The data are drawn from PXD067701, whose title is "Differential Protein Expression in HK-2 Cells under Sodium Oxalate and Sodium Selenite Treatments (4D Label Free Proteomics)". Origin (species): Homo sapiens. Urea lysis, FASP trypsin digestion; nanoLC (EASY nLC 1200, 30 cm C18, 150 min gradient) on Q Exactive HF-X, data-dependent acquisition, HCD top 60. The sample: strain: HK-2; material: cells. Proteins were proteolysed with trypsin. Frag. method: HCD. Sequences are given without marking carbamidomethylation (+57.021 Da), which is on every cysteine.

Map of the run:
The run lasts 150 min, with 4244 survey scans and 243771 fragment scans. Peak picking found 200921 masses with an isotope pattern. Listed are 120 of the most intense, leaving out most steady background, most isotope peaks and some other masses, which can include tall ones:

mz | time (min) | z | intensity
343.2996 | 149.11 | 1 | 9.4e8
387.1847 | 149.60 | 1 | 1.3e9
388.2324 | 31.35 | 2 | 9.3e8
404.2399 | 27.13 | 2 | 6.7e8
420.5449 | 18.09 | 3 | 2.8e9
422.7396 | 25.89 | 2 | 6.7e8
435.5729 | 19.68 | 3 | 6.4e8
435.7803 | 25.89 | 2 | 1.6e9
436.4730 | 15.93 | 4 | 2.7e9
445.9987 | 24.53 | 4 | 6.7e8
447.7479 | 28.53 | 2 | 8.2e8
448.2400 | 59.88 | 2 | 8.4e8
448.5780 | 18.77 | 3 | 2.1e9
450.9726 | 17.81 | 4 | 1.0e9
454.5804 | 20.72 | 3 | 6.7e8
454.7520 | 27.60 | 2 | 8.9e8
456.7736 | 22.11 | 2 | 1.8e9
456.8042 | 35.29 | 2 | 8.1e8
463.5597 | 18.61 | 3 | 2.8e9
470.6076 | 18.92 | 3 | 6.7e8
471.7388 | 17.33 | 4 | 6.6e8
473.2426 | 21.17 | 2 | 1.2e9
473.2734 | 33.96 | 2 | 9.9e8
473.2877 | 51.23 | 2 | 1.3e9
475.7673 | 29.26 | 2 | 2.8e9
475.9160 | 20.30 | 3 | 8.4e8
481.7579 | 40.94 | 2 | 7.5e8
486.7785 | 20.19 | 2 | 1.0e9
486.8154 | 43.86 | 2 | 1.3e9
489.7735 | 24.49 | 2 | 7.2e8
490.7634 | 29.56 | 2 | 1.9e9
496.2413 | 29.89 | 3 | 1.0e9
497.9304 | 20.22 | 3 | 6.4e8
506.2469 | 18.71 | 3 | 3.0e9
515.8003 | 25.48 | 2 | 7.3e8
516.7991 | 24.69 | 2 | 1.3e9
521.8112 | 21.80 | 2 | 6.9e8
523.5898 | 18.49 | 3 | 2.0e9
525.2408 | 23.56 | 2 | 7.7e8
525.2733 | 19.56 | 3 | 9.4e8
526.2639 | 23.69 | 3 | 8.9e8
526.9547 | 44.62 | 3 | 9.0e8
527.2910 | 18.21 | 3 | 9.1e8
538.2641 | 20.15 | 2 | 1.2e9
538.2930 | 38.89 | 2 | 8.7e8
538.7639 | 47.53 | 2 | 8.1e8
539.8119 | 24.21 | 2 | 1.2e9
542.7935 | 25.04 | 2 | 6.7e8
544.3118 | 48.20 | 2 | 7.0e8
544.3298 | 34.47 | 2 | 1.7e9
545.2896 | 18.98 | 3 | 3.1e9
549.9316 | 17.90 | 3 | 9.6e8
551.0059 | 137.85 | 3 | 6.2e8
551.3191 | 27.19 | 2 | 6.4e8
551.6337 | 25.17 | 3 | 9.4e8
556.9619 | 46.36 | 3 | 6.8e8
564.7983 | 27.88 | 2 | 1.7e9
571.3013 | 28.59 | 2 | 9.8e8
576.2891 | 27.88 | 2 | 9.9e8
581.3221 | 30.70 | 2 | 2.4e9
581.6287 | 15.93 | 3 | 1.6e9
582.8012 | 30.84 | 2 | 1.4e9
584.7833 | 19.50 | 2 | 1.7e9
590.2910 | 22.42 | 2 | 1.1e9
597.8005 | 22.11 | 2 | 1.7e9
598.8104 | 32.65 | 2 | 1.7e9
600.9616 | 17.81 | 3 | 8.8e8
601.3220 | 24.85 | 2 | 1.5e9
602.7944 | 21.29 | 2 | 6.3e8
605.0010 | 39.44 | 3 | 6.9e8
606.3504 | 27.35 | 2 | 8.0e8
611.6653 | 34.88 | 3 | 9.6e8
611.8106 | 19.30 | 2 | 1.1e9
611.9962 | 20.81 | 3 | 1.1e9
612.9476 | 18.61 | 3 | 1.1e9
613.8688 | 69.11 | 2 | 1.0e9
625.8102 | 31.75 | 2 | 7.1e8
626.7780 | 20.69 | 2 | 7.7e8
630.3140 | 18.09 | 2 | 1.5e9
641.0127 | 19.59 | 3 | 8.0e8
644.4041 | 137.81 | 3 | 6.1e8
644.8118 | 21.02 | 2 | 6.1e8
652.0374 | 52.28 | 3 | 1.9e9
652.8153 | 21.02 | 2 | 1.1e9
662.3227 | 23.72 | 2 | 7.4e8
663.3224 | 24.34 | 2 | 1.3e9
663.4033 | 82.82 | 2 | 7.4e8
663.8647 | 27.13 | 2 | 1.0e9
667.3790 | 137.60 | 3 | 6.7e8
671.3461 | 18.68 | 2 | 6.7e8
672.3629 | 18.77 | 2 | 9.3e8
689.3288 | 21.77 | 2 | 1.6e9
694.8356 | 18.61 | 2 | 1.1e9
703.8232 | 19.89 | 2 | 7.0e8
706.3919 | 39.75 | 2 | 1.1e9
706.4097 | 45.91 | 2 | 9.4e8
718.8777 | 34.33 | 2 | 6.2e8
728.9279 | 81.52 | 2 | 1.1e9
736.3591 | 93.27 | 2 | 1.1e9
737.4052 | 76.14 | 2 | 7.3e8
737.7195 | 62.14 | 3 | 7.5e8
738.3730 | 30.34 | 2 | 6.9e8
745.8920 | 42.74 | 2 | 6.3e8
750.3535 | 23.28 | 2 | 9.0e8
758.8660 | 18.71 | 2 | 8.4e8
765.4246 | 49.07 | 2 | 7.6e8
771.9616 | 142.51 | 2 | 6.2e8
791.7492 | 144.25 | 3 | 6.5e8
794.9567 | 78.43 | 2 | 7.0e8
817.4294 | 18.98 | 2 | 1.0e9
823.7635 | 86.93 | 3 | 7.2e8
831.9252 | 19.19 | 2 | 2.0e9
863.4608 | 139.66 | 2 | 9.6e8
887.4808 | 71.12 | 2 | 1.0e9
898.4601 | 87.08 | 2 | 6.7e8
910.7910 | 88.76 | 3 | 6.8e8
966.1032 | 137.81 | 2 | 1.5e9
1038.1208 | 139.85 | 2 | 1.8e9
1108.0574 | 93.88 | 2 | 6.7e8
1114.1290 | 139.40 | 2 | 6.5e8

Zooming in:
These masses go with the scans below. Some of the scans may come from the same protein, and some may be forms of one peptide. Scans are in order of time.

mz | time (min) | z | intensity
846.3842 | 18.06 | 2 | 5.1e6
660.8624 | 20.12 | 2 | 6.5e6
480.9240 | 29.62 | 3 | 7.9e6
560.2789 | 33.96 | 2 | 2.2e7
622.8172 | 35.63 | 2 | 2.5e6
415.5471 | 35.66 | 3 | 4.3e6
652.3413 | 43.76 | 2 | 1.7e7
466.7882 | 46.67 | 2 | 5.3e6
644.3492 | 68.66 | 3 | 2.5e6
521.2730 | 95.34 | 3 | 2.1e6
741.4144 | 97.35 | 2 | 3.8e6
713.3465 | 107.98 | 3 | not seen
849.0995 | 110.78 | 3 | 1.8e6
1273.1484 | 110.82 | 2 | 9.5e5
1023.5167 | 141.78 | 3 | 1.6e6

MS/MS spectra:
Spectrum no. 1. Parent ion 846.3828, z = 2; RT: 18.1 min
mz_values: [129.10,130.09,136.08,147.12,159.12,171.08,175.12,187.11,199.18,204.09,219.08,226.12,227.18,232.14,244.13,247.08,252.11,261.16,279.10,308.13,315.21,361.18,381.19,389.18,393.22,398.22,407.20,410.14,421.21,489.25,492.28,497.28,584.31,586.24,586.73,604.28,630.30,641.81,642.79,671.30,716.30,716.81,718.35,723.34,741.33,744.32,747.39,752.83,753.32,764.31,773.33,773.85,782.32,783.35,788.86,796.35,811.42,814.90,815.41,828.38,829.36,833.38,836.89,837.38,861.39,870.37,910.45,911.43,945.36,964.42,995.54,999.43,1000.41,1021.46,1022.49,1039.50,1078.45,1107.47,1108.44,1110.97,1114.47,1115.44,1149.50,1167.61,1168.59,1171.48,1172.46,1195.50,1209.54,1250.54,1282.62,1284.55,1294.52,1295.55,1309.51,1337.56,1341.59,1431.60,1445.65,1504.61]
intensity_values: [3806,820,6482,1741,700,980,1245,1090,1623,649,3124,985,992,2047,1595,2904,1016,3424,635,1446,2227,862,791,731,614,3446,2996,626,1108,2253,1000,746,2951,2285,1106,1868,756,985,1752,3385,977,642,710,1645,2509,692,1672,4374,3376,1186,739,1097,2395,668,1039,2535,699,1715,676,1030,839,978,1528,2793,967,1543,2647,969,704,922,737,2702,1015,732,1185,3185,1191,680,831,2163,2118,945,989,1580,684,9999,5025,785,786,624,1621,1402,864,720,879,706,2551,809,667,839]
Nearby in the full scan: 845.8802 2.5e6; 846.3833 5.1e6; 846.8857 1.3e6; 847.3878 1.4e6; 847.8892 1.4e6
Putative peptide: DMYDKEYYSVHNK, 99%
Peak assignments: 147.12 y1, 261.16 y2, 398.22 y3, 497.28 y4, 584.31 y5, 747.39 y6, 910.45 y7, 1039.50 y8, 1167.61 y9, 1282.62 y10, 641.81 y10++, 1445.65 y11, 723.34 y11++, 788.86 y12++, 247.08 b2, 410.14 b3, 782.32 b6, 945.36 b7, 1108.44 b8, 1294.52 b10, 1431.60 b11, 716.30 b11++, 773.33 b12++, 129.10 y1-H2O, 130.09 y1-NH3, 244.13 y2-NH3, 381.19 y3-NH3, 1021.46 y8-H2O, 764.31 b12-H2O++, 219.08 a2, 837.38 parent-H2O++, 407.20 YDK internal, 421.21 KEY internal, 136.08 imm Y

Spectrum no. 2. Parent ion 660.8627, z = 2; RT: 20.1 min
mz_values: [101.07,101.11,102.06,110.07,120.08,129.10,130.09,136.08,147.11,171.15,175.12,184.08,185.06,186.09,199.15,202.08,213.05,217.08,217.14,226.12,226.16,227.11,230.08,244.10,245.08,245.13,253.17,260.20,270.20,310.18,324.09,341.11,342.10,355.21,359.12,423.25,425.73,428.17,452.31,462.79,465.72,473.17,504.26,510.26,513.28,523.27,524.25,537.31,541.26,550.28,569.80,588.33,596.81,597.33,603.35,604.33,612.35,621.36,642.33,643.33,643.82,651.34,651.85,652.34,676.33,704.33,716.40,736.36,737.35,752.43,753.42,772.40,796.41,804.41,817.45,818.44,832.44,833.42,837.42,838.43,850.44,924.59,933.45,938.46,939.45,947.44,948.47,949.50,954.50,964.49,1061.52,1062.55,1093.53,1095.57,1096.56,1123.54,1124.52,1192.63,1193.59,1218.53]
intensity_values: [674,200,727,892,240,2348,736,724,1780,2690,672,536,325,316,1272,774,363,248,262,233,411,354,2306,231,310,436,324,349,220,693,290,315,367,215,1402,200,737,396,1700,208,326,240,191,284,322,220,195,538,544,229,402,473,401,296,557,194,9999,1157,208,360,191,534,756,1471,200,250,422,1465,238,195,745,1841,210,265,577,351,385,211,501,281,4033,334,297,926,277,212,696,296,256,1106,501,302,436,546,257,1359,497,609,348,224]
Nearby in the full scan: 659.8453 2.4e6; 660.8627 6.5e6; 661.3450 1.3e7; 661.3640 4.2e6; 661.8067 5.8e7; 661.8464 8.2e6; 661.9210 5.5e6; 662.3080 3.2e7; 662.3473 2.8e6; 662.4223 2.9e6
Putative peptide: KPFMTGAAEQIK, 90%
Peak assignments: 147.11 y1, 260.20 y2, 588.33 y5, 716.40 y7, 817.45 y8, 948.47 y9, 1095.57 y10, 1192.63 y11, 596.81 y11++, 504.26 b4, 804.41 b8, 933.45 b9, 1061.52 b10, 129.10 y1-H2O, 130.09 y1-NH3, 355.21 b3-H2O, 101.11 a1, 651.85 parent-H2O++, 652.34 parent-NH3++, 101.07 imm Q, 102.06 imm E, 120.08 imm F

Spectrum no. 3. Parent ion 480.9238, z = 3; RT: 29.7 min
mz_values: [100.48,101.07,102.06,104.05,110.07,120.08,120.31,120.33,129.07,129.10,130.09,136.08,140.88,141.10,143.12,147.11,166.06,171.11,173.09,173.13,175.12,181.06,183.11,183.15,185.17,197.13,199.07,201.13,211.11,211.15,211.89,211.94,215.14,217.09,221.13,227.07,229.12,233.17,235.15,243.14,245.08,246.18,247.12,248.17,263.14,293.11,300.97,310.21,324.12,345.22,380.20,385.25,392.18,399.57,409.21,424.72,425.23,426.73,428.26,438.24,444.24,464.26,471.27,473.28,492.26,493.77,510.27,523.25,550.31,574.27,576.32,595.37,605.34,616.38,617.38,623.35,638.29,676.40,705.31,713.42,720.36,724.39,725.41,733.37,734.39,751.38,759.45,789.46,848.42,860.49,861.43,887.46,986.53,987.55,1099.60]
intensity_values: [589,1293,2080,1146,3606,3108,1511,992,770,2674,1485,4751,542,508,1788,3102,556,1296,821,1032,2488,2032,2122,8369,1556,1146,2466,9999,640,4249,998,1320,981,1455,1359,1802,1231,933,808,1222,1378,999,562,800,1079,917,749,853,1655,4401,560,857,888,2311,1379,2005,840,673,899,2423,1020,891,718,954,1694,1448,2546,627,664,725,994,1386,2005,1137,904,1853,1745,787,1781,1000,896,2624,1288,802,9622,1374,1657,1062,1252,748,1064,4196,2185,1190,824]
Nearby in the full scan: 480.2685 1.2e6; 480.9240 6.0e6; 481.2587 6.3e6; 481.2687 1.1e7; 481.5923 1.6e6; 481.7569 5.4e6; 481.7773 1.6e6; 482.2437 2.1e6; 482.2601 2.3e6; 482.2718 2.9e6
Putative peptide: EDPIVYEIHPTK, 99%
Peak assignments: 147.11 y1, 248.17 y2, 345.22 y3, 595.37 y5, 724.39 y6, 887.46 y7, 444.24 y7++, 986.53 y8, 493.77 y8++, 1099.60 y9, 550.31 y9++, 245.08 b2, 129.10 y1-H2O, 130.09 y1-NH3, 464.26 y4-H2O, 227.07 b2-H2O, 324.12 b3-H2O, 102.06 a1, 217.09 a2, 310.21 PIV internal, 473.28 PIVY internal, 110.07 imm H, 136.08 imm Y

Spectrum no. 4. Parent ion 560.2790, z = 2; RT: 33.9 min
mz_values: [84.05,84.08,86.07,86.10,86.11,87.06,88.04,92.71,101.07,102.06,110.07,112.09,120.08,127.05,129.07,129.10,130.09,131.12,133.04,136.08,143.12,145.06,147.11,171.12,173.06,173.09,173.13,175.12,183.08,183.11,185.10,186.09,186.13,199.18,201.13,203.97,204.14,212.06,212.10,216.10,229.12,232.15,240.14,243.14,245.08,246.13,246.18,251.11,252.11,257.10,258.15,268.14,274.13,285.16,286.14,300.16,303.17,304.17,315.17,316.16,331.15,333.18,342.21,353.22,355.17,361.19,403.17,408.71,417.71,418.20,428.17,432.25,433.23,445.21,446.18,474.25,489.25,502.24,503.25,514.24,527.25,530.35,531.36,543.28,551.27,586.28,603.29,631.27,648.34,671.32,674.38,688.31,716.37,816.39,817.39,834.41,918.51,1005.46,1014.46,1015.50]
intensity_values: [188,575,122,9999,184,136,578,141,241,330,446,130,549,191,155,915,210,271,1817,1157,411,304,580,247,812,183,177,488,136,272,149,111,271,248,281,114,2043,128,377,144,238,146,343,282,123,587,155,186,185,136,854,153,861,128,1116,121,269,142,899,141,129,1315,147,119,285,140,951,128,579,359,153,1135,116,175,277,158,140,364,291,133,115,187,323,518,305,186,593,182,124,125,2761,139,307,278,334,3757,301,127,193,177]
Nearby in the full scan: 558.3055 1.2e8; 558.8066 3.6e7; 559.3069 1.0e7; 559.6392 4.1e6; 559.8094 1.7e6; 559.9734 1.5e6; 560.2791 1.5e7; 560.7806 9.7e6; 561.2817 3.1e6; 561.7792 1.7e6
Putative peptide: DGLCLEVEGK, 99%
Peak assignments: 147.11 y1, 204.14 y2, 333.18 y3, 432.25 y4, 674.38 y6, 834.41 y7, 417.71 y7++, 474.25 y8++, 173.06 b2, 286.14 b3, 446.18 b4, 688.31 b6, 129.10 y1-H2O, 130.09 y1-NH3, 315.17 y3-H2O, 816.39 y7-H2O, 817.39 y7-NH3, 408.71 y7-H2O++, 268.14 b3-H2O, 428.17 b4-H2O, 88.04 a1, 145.06 a2, 258.15 a3, 551.27 parent-H2O++, 143.12 GL-CO internal, 171.12 GL internal, 243.14 LE internal, 246.13 LC-CO internal, 274.13 LC internal, 331.15 GLC internal, 342.21 LEV internal, 403.17 CLE internal, 502.24 CLEV internal, 84.05 imm E-H2O, 84.08 imm K-NH3, 86.10 imm L/I, 102.06 imm E, 133.04 imm C(cam)

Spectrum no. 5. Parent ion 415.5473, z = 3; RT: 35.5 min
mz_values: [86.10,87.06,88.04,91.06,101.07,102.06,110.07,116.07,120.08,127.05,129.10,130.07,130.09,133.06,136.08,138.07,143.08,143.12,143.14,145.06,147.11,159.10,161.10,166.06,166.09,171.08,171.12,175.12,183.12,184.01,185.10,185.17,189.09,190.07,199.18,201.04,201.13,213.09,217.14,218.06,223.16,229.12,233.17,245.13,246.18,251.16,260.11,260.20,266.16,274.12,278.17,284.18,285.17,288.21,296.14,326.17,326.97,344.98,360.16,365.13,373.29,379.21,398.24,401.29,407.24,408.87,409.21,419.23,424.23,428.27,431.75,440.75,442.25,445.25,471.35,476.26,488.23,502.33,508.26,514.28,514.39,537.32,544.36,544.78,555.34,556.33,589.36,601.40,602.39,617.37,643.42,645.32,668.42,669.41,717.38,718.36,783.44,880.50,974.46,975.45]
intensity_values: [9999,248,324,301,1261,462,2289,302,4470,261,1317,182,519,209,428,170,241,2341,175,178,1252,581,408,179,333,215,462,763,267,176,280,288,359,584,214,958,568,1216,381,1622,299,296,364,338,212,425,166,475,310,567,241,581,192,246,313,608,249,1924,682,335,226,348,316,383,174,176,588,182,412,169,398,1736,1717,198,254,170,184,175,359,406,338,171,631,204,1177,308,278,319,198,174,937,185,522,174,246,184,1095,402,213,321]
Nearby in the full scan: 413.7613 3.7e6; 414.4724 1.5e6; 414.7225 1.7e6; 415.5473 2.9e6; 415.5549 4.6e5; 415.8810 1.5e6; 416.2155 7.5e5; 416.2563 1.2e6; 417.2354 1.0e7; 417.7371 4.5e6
Putative peptide: GCFPDIIGTHK, 99%
Peak assignments: 147.11 y1, 284.18 y2, 442.25 y4, 555.34 y5, 278.17 y5++, 668.42 y6, 783.44 y7, 880.50 y8, 440.75 y8++, 514.28 y9++, 218.06 b2, 365.13 b3, 129.10 y1-H2O, 130.09 y1-NH3, 266.16 y2-H2O, 424.23 y4-H2O, 537.32 y5-H2O, 431.75 y8-H2O++, 190.07 a2, 143.12 IG-CO internal, 171.12 IG internal, 185.10 PD-CO internal, 213.09 PD internal, 217.14 FP-CO internal, 245.13 FP internal, 326.17 PDI internal, 86.10 imm L/I, 88.04 imm D, 110.07 imm H, 120.08 imm F

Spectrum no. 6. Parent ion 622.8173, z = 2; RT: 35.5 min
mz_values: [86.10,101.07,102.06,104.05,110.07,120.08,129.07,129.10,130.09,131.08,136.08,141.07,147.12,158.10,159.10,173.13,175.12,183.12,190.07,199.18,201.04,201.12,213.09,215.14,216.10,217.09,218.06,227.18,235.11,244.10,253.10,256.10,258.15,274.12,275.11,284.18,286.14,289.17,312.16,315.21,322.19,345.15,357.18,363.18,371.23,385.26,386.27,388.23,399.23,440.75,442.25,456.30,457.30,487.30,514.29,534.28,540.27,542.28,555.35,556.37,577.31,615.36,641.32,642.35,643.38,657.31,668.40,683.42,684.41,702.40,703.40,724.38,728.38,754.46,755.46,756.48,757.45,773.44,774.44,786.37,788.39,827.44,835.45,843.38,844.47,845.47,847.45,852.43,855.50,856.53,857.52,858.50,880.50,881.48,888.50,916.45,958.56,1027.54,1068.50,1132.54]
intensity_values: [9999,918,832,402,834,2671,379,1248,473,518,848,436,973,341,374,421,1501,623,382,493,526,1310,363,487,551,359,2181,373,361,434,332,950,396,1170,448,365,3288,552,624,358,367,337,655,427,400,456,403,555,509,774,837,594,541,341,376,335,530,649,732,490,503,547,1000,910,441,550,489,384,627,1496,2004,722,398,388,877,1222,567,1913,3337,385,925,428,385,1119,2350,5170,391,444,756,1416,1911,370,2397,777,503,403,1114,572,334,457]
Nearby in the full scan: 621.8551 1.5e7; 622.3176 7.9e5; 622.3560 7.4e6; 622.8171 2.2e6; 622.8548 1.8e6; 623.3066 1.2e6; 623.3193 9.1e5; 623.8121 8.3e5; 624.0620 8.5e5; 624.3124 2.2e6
Putative peptide: GCFPDIIGTHK, 35%
Peak assignments: 147.12 y1, 284.18 y2, 668.40 y6, 880.50 y8, 440.75 y8++, 1027.54 y9, 514.29 y9++, 218.06 b2, 129.10 y1-H2O, 130.09 y1-NH3, 190.07 a2, 86.10 imm L/I, 110.07 imm H, 120.08 imm F

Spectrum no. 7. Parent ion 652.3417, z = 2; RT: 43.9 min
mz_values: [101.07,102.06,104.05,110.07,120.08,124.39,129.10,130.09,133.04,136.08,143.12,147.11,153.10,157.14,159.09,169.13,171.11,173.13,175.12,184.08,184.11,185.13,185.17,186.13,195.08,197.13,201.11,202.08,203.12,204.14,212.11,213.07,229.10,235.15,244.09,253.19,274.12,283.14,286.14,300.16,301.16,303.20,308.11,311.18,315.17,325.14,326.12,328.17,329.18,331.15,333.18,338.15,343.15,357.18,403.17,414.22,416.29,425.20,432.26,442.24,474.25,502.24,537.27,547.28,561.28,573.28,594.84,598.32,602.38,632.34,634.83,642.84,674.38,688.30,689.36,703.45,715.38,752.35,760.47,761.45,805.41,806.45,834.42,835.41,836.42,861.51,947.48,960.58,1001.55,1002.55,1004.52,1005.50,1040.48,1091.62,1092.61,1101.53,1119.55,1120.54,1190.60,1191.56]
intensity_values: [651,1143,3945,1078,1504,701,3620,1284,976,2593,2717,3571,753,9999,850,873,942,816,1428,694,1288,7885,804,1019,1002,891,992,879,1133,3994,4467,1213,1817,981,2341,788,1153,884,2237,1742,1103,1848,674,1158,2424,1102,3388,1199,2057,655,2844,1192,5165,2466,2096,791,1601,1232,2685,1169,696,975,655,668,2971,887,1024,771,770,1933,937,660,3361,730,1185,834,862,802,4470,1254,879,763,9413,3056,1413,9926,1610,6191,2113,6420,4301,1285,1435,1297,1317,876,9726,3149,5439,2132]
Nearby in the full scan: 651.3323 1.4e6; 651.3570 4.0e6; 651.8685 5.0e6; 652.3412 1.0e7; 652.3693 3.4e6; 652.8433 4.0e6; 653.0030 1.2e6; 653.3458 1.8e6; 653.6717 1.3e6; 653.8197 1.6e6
Against scan 4, the neutral mass is about 184.13 Da heavier. Shared peaks include that scan's y1, y2, y3, y4, y6, y7 and y8++. Moved by the same mass: scan 4's b2 to 357.18 (b4 here).
Putative peptide: IADGLCLEVEGK, 99%
Peak assignments: 147.11 y1, 204.14 y2, 333.18 y3, 432.26 y4, 674.38 y6, 834.42 y7, 947.48 y8, 474.25 y8++, 1004.52 y9, 1119.55 y10, 1190.60 y11, 185.13 b2, 300.16 b3, 357.18 b4, 129.10 y1-H2O, 130.09 y1-NH3, 186.13 y2-H2O, 315.17 y3-H2O, 329.18 y6-NH3++, 1101.53 y10-H2O, 157.14 a2, 244.09 ADG internal, 286.14 DGL internal, 331.15 GLC internal, 403.17 CLE internal, 502.24 CLEV internal, 102.06 imm E, 133.04 imm C(cam)

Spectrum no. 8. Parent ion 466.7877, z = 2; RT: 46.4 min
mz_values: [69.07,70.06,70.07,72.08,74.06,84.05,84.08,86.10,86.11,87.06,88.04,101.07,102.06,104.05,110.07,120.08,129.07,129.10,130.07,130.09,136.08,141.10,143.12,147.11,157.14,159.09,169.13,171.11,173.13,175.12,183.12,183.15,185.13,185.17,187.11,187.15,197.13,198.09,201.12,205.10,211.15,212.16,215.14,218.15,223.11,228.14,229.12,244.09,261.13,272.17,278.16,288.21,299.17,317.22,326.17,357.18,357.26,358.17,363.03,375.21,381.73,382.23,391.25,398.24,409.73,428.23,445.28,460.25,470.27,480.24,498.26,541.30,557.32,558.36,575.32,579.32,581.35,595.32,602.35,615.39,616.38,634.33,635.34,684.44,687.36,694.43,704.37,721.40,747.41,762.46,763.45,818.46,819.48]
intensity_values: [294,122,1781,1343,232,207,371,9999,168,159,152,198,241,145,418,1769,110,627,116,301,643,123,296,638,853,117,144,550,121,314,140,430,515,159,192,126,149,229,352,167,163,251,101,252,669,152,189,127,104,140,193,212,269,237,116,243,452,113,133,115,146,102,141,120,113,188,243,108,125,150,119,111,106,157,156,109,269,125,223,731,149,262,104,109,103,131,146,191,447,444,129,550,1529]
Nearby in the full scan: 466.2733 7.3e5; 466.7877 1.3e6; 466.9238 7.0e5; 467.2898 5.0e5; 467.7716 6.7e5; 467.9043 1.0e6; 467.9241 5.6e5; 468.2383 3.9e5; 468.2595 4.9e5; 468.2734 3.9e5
Putative peptide: IGFGLQVAK, 99%
Peak assignments: 147.11 y1, 218.15 y2, 317.22 y3, 445.28 y4, 558.36 y5, 615.39 y6, 762.46 y7, 381.73 y7++, 819.48 y8, 171.11 b2, 129.10 y1-H2O, 130.09 y1-NH3, 201.12 y2-NH3, 143.12 a2, 205.10 GF internal, 228.14 QV internal, 299.17 GLQ internal, 398.24 GLQV internal, 72.08 imm V, 84.05 imm Q-NH3, 84.08 imm K-NH3, 86.10 imm L/I, 101.07 imm Q, 120.08 imm F

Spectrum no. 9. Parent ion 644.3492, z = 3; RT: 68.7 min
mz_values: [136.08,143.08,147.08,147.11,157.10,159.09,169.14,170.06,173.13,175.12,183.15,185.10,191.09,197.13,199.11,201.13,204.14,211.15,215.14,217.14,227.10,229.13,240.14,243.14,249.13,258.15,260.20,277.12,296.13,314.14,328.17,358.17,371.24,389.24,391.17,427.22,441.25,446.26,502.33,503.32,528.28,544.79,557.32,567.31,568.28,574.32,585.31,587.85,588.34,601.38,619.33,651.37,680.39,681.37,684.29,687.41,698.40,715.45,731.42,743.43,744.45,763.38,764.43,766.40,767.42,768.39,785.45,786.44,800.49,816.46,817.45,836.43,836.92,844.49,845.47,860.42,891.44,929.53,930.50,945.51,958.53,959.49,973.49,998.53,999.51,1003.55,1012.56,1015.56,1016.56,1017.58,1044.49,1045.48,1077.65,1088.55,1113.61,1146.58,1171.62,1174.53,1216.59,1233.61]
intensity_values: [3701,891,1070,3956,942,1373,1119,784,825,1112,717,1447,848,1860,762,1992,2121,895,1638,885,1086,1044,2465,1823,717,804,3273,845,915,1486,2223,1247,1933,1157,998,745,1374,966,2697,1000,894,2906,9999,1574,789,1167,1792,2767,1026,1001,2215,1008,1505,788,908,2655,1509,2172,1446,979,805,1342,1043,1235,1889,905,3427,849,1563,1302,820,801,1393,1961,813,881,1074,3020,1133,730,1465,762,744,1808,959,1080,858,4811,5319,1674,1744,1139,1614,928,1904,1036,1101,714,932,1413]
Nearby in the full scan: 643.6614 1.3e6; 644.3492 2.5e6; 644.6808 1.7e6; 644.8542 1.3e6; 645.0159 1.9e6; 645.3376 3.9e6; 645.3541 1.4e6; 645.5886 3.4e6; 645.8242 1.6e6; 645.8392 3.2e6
Putative peptide: EKPVMISMGNENVLEIK, 99%
Peak assignments: 147.11 y1, 260.20 y2, 389.24 y3, 502.33 y4, 715.45 y6, 844.49 y7, 958.53 y8, 1015.56 y9, 1146.58 y10, 1233.61 y11, 258.15 b2, 585.31 b5, 698.40 b6, 973.49 b9, 1216.59 b11, 836.43 b15++, 371.24 y3-H2O, 998.53 y9-NH3, 240.14 b2-H2O, 567.31 b5-H2O, 568.28 b5-NH3, 680.39 b6-H2O, 681.37 b6-NH3, 767.42 b7-H2O, 768.39 b7-NH3, 763.38 b14-NH3++, 557.32 a5, 945.51 a9, 328.17 PVM internal, 836.92 b15++ 13C, 1016.56 y9 13C

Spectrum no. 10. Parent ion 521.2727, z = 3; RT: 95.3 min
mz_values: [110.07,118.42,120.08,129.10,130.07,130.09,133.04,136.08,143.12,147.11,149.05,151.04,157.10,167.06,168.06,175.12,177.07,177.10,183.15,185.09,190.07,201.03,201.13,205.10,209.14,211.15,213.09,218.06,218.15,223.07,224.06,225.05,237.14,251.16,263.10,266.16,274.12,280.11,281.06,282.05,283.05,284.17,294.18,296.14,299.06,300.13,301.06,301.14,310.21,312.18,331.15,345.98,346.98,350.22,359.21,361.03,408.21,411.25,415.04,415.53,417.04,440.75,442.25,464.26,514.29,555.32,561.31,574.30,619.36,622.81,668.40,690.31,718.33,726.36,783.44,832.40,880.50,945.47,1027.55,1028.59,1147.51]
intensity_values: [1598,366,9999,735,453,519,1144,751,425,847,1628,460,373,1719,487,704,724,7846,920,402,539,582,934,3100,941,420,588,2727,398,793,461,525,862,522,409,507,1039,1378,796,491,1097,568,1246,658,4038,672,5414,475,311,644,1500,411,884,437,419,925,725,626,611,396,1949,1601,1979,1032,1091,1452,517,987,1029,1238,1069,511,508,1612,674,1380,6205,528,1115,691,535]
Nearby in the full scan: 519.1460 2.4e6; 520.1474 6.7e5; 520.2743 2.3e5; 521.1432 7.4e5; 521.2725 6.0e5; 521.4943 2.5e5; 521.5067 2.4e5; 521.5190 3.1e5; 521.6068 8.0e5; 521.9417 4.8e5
Against scan 5, the neutral mass is about 317.18 Da heavier. Shared peaks include scan 5's y1, y2, y4, y5, y7, y8, y8++ and y9++.
Putative peptide: GFLGCFPDIIGTHK, 99%
Peak assignments: 147.11 y1, 284.17 y2, 442.25 y4, 555.32 y5, 668.40 y6, 783.44 y7, 880.50 y8, 440.75 y8++, 1027.55 y9, 514.29 y9++, 622.81 y11++, 205.10 b2, 129.10 y1-H2O, 130.09 y1-NH3, 177.10 a2, 185.09 PD-CO internal, 190.07 GC-CO internal, 213.09 PD internal, 218.06 GC internal, 296.14 GTH internal, 331.15 LGC internal, 110.07 imm H, 120.08 imm F, 133.04 imm C(cam)
Looks chimeric with: HVINFDLPSDIEEYVHR (4+), giving 175.12 y1, 237.14 b2, 312.18 y2, 350.22 b3, 411.25 y3, 464.26 b4, 726.36 b6, 832.40 y6

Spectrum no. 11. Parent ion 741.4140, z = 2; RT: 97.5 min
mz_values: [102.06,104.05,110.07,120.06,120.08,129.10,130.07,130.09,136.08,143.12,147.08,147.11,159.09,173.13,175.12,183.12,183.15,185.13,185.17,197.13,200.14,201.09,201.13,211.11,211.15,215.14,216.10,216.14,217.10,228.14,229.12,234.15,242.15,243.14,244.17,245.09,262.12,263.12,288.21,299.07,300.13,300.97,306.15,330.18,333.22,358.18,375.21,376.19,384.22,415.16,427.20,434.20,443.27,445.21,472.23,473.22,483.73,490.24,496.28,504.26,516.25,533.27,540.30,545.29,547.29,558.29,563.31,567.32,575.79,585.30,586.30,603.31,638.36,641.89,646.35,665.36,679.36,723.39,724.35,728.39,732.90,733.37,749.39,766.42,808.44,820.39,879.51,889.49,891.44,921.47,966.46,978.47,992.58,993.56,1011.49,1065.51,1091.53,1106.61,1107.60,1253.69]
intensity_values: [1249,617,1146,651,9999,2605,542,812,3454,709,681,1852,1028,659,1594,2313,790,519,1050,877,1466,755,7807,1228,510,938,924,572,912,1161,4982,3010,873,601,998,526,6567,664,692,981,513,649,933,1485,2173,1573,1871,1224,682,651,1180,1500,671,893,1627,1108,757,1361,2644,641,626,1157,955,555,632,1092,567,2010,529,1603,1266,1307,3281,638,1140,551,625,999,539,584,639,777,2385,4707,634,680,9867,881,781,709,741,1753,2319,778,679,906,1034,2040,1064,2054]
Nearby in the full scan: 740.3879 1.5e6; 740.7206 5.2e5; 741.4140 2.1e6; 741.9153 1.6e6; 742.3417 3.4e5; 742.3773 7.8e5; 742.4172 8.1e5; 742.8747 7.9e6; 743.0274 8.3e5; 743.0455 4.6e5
Putative peptide: EVFNILQAAYVSK, 99%
Peak assignments: 147.11 y1, 234.15 y2, 333.22 y3, 496.28 y4, 567.32 y5, 638.36 y6, 766.42 y7, 879.51 y8, 992.58 y9, 1106.61 y10, 1253.69 y11, 229.12 b2, 376.19 b3, 490.24 b4, 603.31 b5, 129.10 y1-H2O, 130.09 y1-NH3, 216.14 y2-H2O, 749.39 y7-NH3, 375.21 y7-NH3++, 211.11 b2-H2O, 358.18 b3-H2O, 472.23 b4-H2O, 473.22 b4-NH3, 585.30 b5-H2O, 586.30 b5-NH3, 102.06 a1, 201.13 a2, 732.90 parent-NH3++, 200.14 NI-CO internal, 228.14 NI internal, 242.15 LQ internal, 262.12 FN internal, 306.15 AAY internal, 120.08 imm F, 136.08 imm Y

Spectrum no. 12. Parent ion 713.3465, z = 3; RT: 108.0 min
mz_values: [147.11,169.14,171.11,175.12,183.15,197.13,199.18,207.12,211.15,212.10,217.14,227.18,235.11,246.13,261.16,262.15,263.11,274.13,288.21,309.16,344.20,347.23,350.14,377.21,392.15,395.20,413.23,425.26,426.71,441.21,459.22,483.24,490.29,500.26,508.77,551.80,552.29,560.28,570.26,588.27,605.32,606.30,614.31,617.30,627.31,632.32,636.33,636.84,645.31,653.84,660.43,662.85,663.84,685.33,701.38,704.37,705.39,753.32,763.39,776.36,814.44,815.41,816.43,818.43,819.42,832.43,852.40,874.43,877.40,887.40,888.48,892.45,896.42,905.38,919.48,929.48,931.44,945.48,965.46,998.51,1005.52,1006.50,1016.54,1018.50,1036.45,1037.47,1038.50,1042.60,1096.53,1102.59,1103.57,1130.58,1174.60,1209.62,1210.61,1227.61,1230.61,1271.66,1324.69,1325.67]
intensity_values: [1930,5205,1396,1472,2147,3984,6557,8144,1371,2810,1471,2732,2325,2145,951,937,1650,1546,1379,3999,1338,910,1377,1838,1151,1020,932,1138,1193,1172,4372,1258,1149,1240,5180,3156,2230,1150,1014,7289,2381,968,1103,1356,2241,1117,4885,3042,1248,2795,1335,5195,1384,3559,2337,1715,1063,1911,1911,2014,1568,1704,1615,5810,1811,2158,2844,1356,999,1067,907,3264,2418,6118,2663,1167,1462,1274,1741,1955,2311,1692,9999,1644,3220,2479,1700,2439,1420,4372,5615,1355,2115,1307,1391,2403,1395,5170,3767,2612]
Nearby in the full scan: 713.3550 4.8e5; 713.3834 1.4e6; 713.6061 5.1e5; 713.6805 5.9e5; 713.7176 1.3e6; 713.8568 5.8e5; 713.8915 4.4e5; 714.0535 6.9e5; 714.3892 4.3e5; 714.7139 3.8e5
Putative peptide: SGLHSYMEMPLECILTEK, 90%
Peak assignments: 147.11 y1, 377.21 y3, 490.29 y4, 763.39 y6, 892.45 y7, 1005.52 y8, 1102.59 y9, 551.80 y9++, 395.20 b4, 645.31 b6, 776.36 b7, 905.38 b8, 874.43 y7-H2O, 877.40 a8

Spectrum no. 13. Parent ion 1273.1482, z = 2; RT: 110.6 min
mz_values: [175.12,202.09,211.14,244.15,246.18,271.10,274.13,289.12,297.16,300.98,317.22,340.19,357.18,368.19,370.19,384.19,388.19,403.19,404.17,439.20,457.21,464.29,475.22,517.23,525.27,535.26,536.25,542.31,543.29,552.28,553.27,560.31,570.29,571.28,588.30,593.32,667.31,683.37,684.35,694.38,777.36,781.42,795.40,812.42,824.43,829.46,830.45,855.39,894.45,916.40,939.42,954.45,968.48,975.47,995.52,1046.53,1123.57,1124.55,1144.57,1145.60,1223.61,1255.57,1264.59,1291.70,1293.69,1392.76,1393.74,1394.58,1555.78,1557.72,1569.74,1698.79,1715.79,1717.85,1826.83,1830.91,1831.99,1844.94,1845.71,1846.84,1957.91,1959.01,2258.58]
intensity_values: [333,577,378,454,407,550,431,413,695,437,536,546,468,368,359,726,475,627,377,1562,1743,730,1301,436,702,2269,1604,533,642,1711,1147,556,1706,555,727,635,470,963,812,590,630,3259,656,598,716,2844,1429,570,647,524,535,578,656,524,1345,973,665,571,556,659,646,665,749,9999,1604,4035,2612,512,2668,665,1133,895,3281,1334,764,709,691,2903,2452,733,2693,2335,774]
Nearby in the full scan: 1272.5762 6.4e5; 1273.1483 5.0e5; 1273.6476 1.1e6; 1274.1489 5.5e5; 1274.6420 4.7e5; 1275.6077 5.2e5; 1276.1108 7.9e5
Putative peptide: SVSNSILECYTPAQTISTEFAVK, 99%
Peak assignments: 246.18 y2, 317.22 y3, 464.29 y4, 593.32 y5, 694.38 y6, 781.42 y7, 1291.70 y12, 1392.76 y13, 1555.78 y14, 475.22 b5, 588.30 b6, 1698.79 y15-NH3, 457.21 b5-H2O, 570.29 b6-H2O, 571.28 b6-NH3, 683.37 b7-H2O, 684.35 b7-NH3, 812.42 b8-H2O, 560.31 a6, 271.10 SNS-H2O internal, 289.12 SNS internal, 297.16 PAQ internal

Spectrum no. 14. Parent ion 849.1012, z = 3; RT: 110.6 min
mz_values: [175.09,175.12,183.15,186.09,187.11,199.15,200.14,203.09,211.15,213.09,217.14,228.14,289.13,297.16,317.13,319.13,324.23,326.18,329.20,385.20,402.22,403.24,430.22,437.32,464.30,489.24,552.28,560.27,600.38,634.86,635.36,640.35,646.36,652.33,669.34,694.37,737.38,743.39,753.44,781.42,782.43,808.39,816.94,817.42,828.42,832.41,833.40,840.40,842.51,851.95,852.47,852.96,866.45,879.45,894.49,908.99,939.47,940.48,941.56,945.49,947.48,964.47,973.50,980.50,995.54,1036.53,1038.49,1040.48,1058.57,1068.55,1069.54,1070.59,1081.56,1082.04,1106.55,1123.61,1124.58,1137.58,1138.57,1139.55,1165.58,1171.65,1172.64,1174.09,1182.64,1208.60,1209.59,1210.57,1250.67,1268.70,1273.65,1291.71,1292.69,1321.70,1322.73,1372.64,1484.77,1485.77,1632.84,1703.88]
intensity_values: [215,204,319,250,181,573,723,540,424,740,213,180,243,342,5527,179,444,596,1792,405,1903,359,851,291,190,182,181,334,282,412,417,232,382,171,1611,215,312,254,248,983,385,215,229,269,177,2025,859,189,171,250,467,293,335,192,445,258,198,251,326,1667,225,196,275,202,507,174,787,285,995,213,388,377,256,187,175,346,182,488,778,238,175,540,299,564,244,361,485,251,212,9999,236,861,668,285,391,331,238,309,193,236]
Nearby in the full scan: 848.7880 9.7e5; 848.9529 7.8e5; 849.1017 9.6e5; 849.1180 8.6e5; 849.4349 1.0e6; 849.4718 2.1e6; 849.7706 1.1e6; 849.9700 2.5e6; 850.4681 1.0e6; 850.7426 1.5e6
The same neutral mass as scan 13, in a different charge state and at about the same time. Recurring here: scan 13's y4, y6, y7 and y12.
Putative peptide: SVSNSILECYTPAQTISTEFAVK, 90%
Peak assignments: 464.30 y4, 694.37 y6, 781.42 y7, 894.49 y8, 995.54 y9, 1123.61 y10, 1291.71 y12, 646.36 y12++, 187.11 b2, 1106.55 y10-NH3, 1273.65 y12-H2O

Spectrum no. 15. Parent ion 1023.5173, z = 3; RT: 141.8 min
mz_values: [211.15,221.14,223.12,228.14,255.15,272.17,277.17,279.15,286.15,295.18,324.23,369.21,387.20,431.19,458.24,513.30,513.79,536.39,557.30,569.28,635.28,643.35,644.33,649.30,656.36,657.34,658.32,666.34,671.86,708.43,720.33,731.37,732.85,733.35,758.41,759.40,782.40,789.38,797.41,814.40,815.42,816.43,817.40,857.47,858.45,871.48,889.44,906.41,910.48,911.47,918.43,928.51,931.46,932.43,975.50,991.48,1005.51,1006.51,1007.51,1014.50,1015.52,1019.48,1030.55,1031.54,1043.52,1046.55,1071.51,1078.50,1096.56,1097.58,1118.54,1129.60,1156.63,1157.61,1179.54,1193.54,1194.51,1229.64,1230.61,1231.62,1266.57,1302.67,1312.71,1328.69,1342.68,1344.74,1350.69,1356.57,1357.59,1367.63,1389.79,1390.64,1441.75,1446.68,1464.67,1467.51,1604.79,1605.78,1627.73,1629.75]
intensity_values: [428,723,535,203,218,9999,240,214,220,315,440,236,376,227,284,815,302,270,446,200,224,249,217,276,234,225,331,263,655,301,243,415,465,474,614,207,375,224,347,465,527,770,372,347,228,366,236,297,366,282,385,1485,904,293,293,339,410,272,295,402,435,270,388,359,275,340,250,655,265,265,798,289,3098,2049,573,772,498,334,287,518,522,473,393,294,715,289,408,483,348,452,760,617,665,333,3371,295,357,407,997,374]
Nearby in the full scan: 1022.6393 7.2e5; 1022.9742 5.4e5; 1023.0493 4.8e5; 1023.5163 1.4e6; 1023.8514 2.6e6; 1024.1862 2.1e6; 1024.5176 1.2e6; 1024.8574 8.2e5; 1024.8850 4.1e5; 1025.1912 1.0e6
Putative peptide: IPIIVGDYGPMWVYPTSTFDCVVADPR, 99%
Peak assignments: 272.17 y2, 387.20 y3, 458.24 y4, 557.30 y5, 656.36 y6, 1078.50 y9, 1179.54 y10, 1266.57 y11, 1367.63 y12, 1464.67 y13, 732.85 y13++, 1627.73 y14, 211.15 b2, 324.23 b3, 708.43 b7, 871.48 b8, 928.51 b9, 1156.63 b11, 1342.68 b12, 1441.75 b13, 255.15 y2-NH3, 1446.68 y13-H2O

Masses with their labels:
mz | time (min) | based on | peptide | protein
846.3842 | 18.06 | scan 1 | DMYDKEYYSVHNK | MET
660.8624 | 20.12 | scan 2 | KPFMTGAAEQIK | TPT1 (or a close relative)
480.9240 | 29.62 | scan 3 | EDPIVYEIHPTK | MET
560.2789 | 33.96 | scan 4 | DGLCLEVEGK | TPT1
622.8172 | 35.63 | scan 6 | GCFPDIIGTHK (only a guess) | SNX9, if the peptide is right
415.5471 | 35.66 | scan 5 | GCFPDIIGTHK | SNX9
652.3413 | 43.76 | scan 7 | IADGLCLEVEGK | TPT1
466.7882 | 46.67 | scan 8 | IGFGLQVAK | MET
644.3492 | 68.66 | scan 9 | EKPVMISMGNENVLEIK | MET
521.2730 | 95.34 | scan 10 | GFLGCFPDIIGTHK | SNX9
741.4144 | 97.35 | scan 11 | EVFNILQAAYVSK | MET
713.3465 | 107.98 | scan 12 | SGLHSYMEMPLECILTEK | MET
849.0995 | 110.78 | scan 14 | SVSNSILECYTPAQTISTEFAVK | MET
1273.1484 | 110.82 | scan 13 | SVSNSILECYTPAQTISTEFAVK | MET
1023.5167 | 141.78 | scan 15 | IPIIVGDYGPMWVYPTSTFDCVVADPR | SNX9

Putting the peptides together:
- Scans 1, 3, 8, 9, 11, 12, 13 and 14: 7 peptides of Hepatocyte growth factor receptor (MET, P08581). These scans cover residues 286-303, 312-324, 701-723, 740-751, 845-861, 1182-1190 and 1228-1240 of its 1390 residues.
- Scans 2, 4 and 7: 3 peptides of Translationally-controlled tumor protein (TPT1, P13693). These scans cover residues 23-34 and 112-123 of its 172 residues. 1 of the peptides could also come from a close relative.
- Scans 5, 10 and 15: 3 peptides of Sorting nexin-9 (SNX9, Q9Y5X1). These scans cover residues 232-258 and 498-511 of its 595 residues. Scan 6 may belong here too.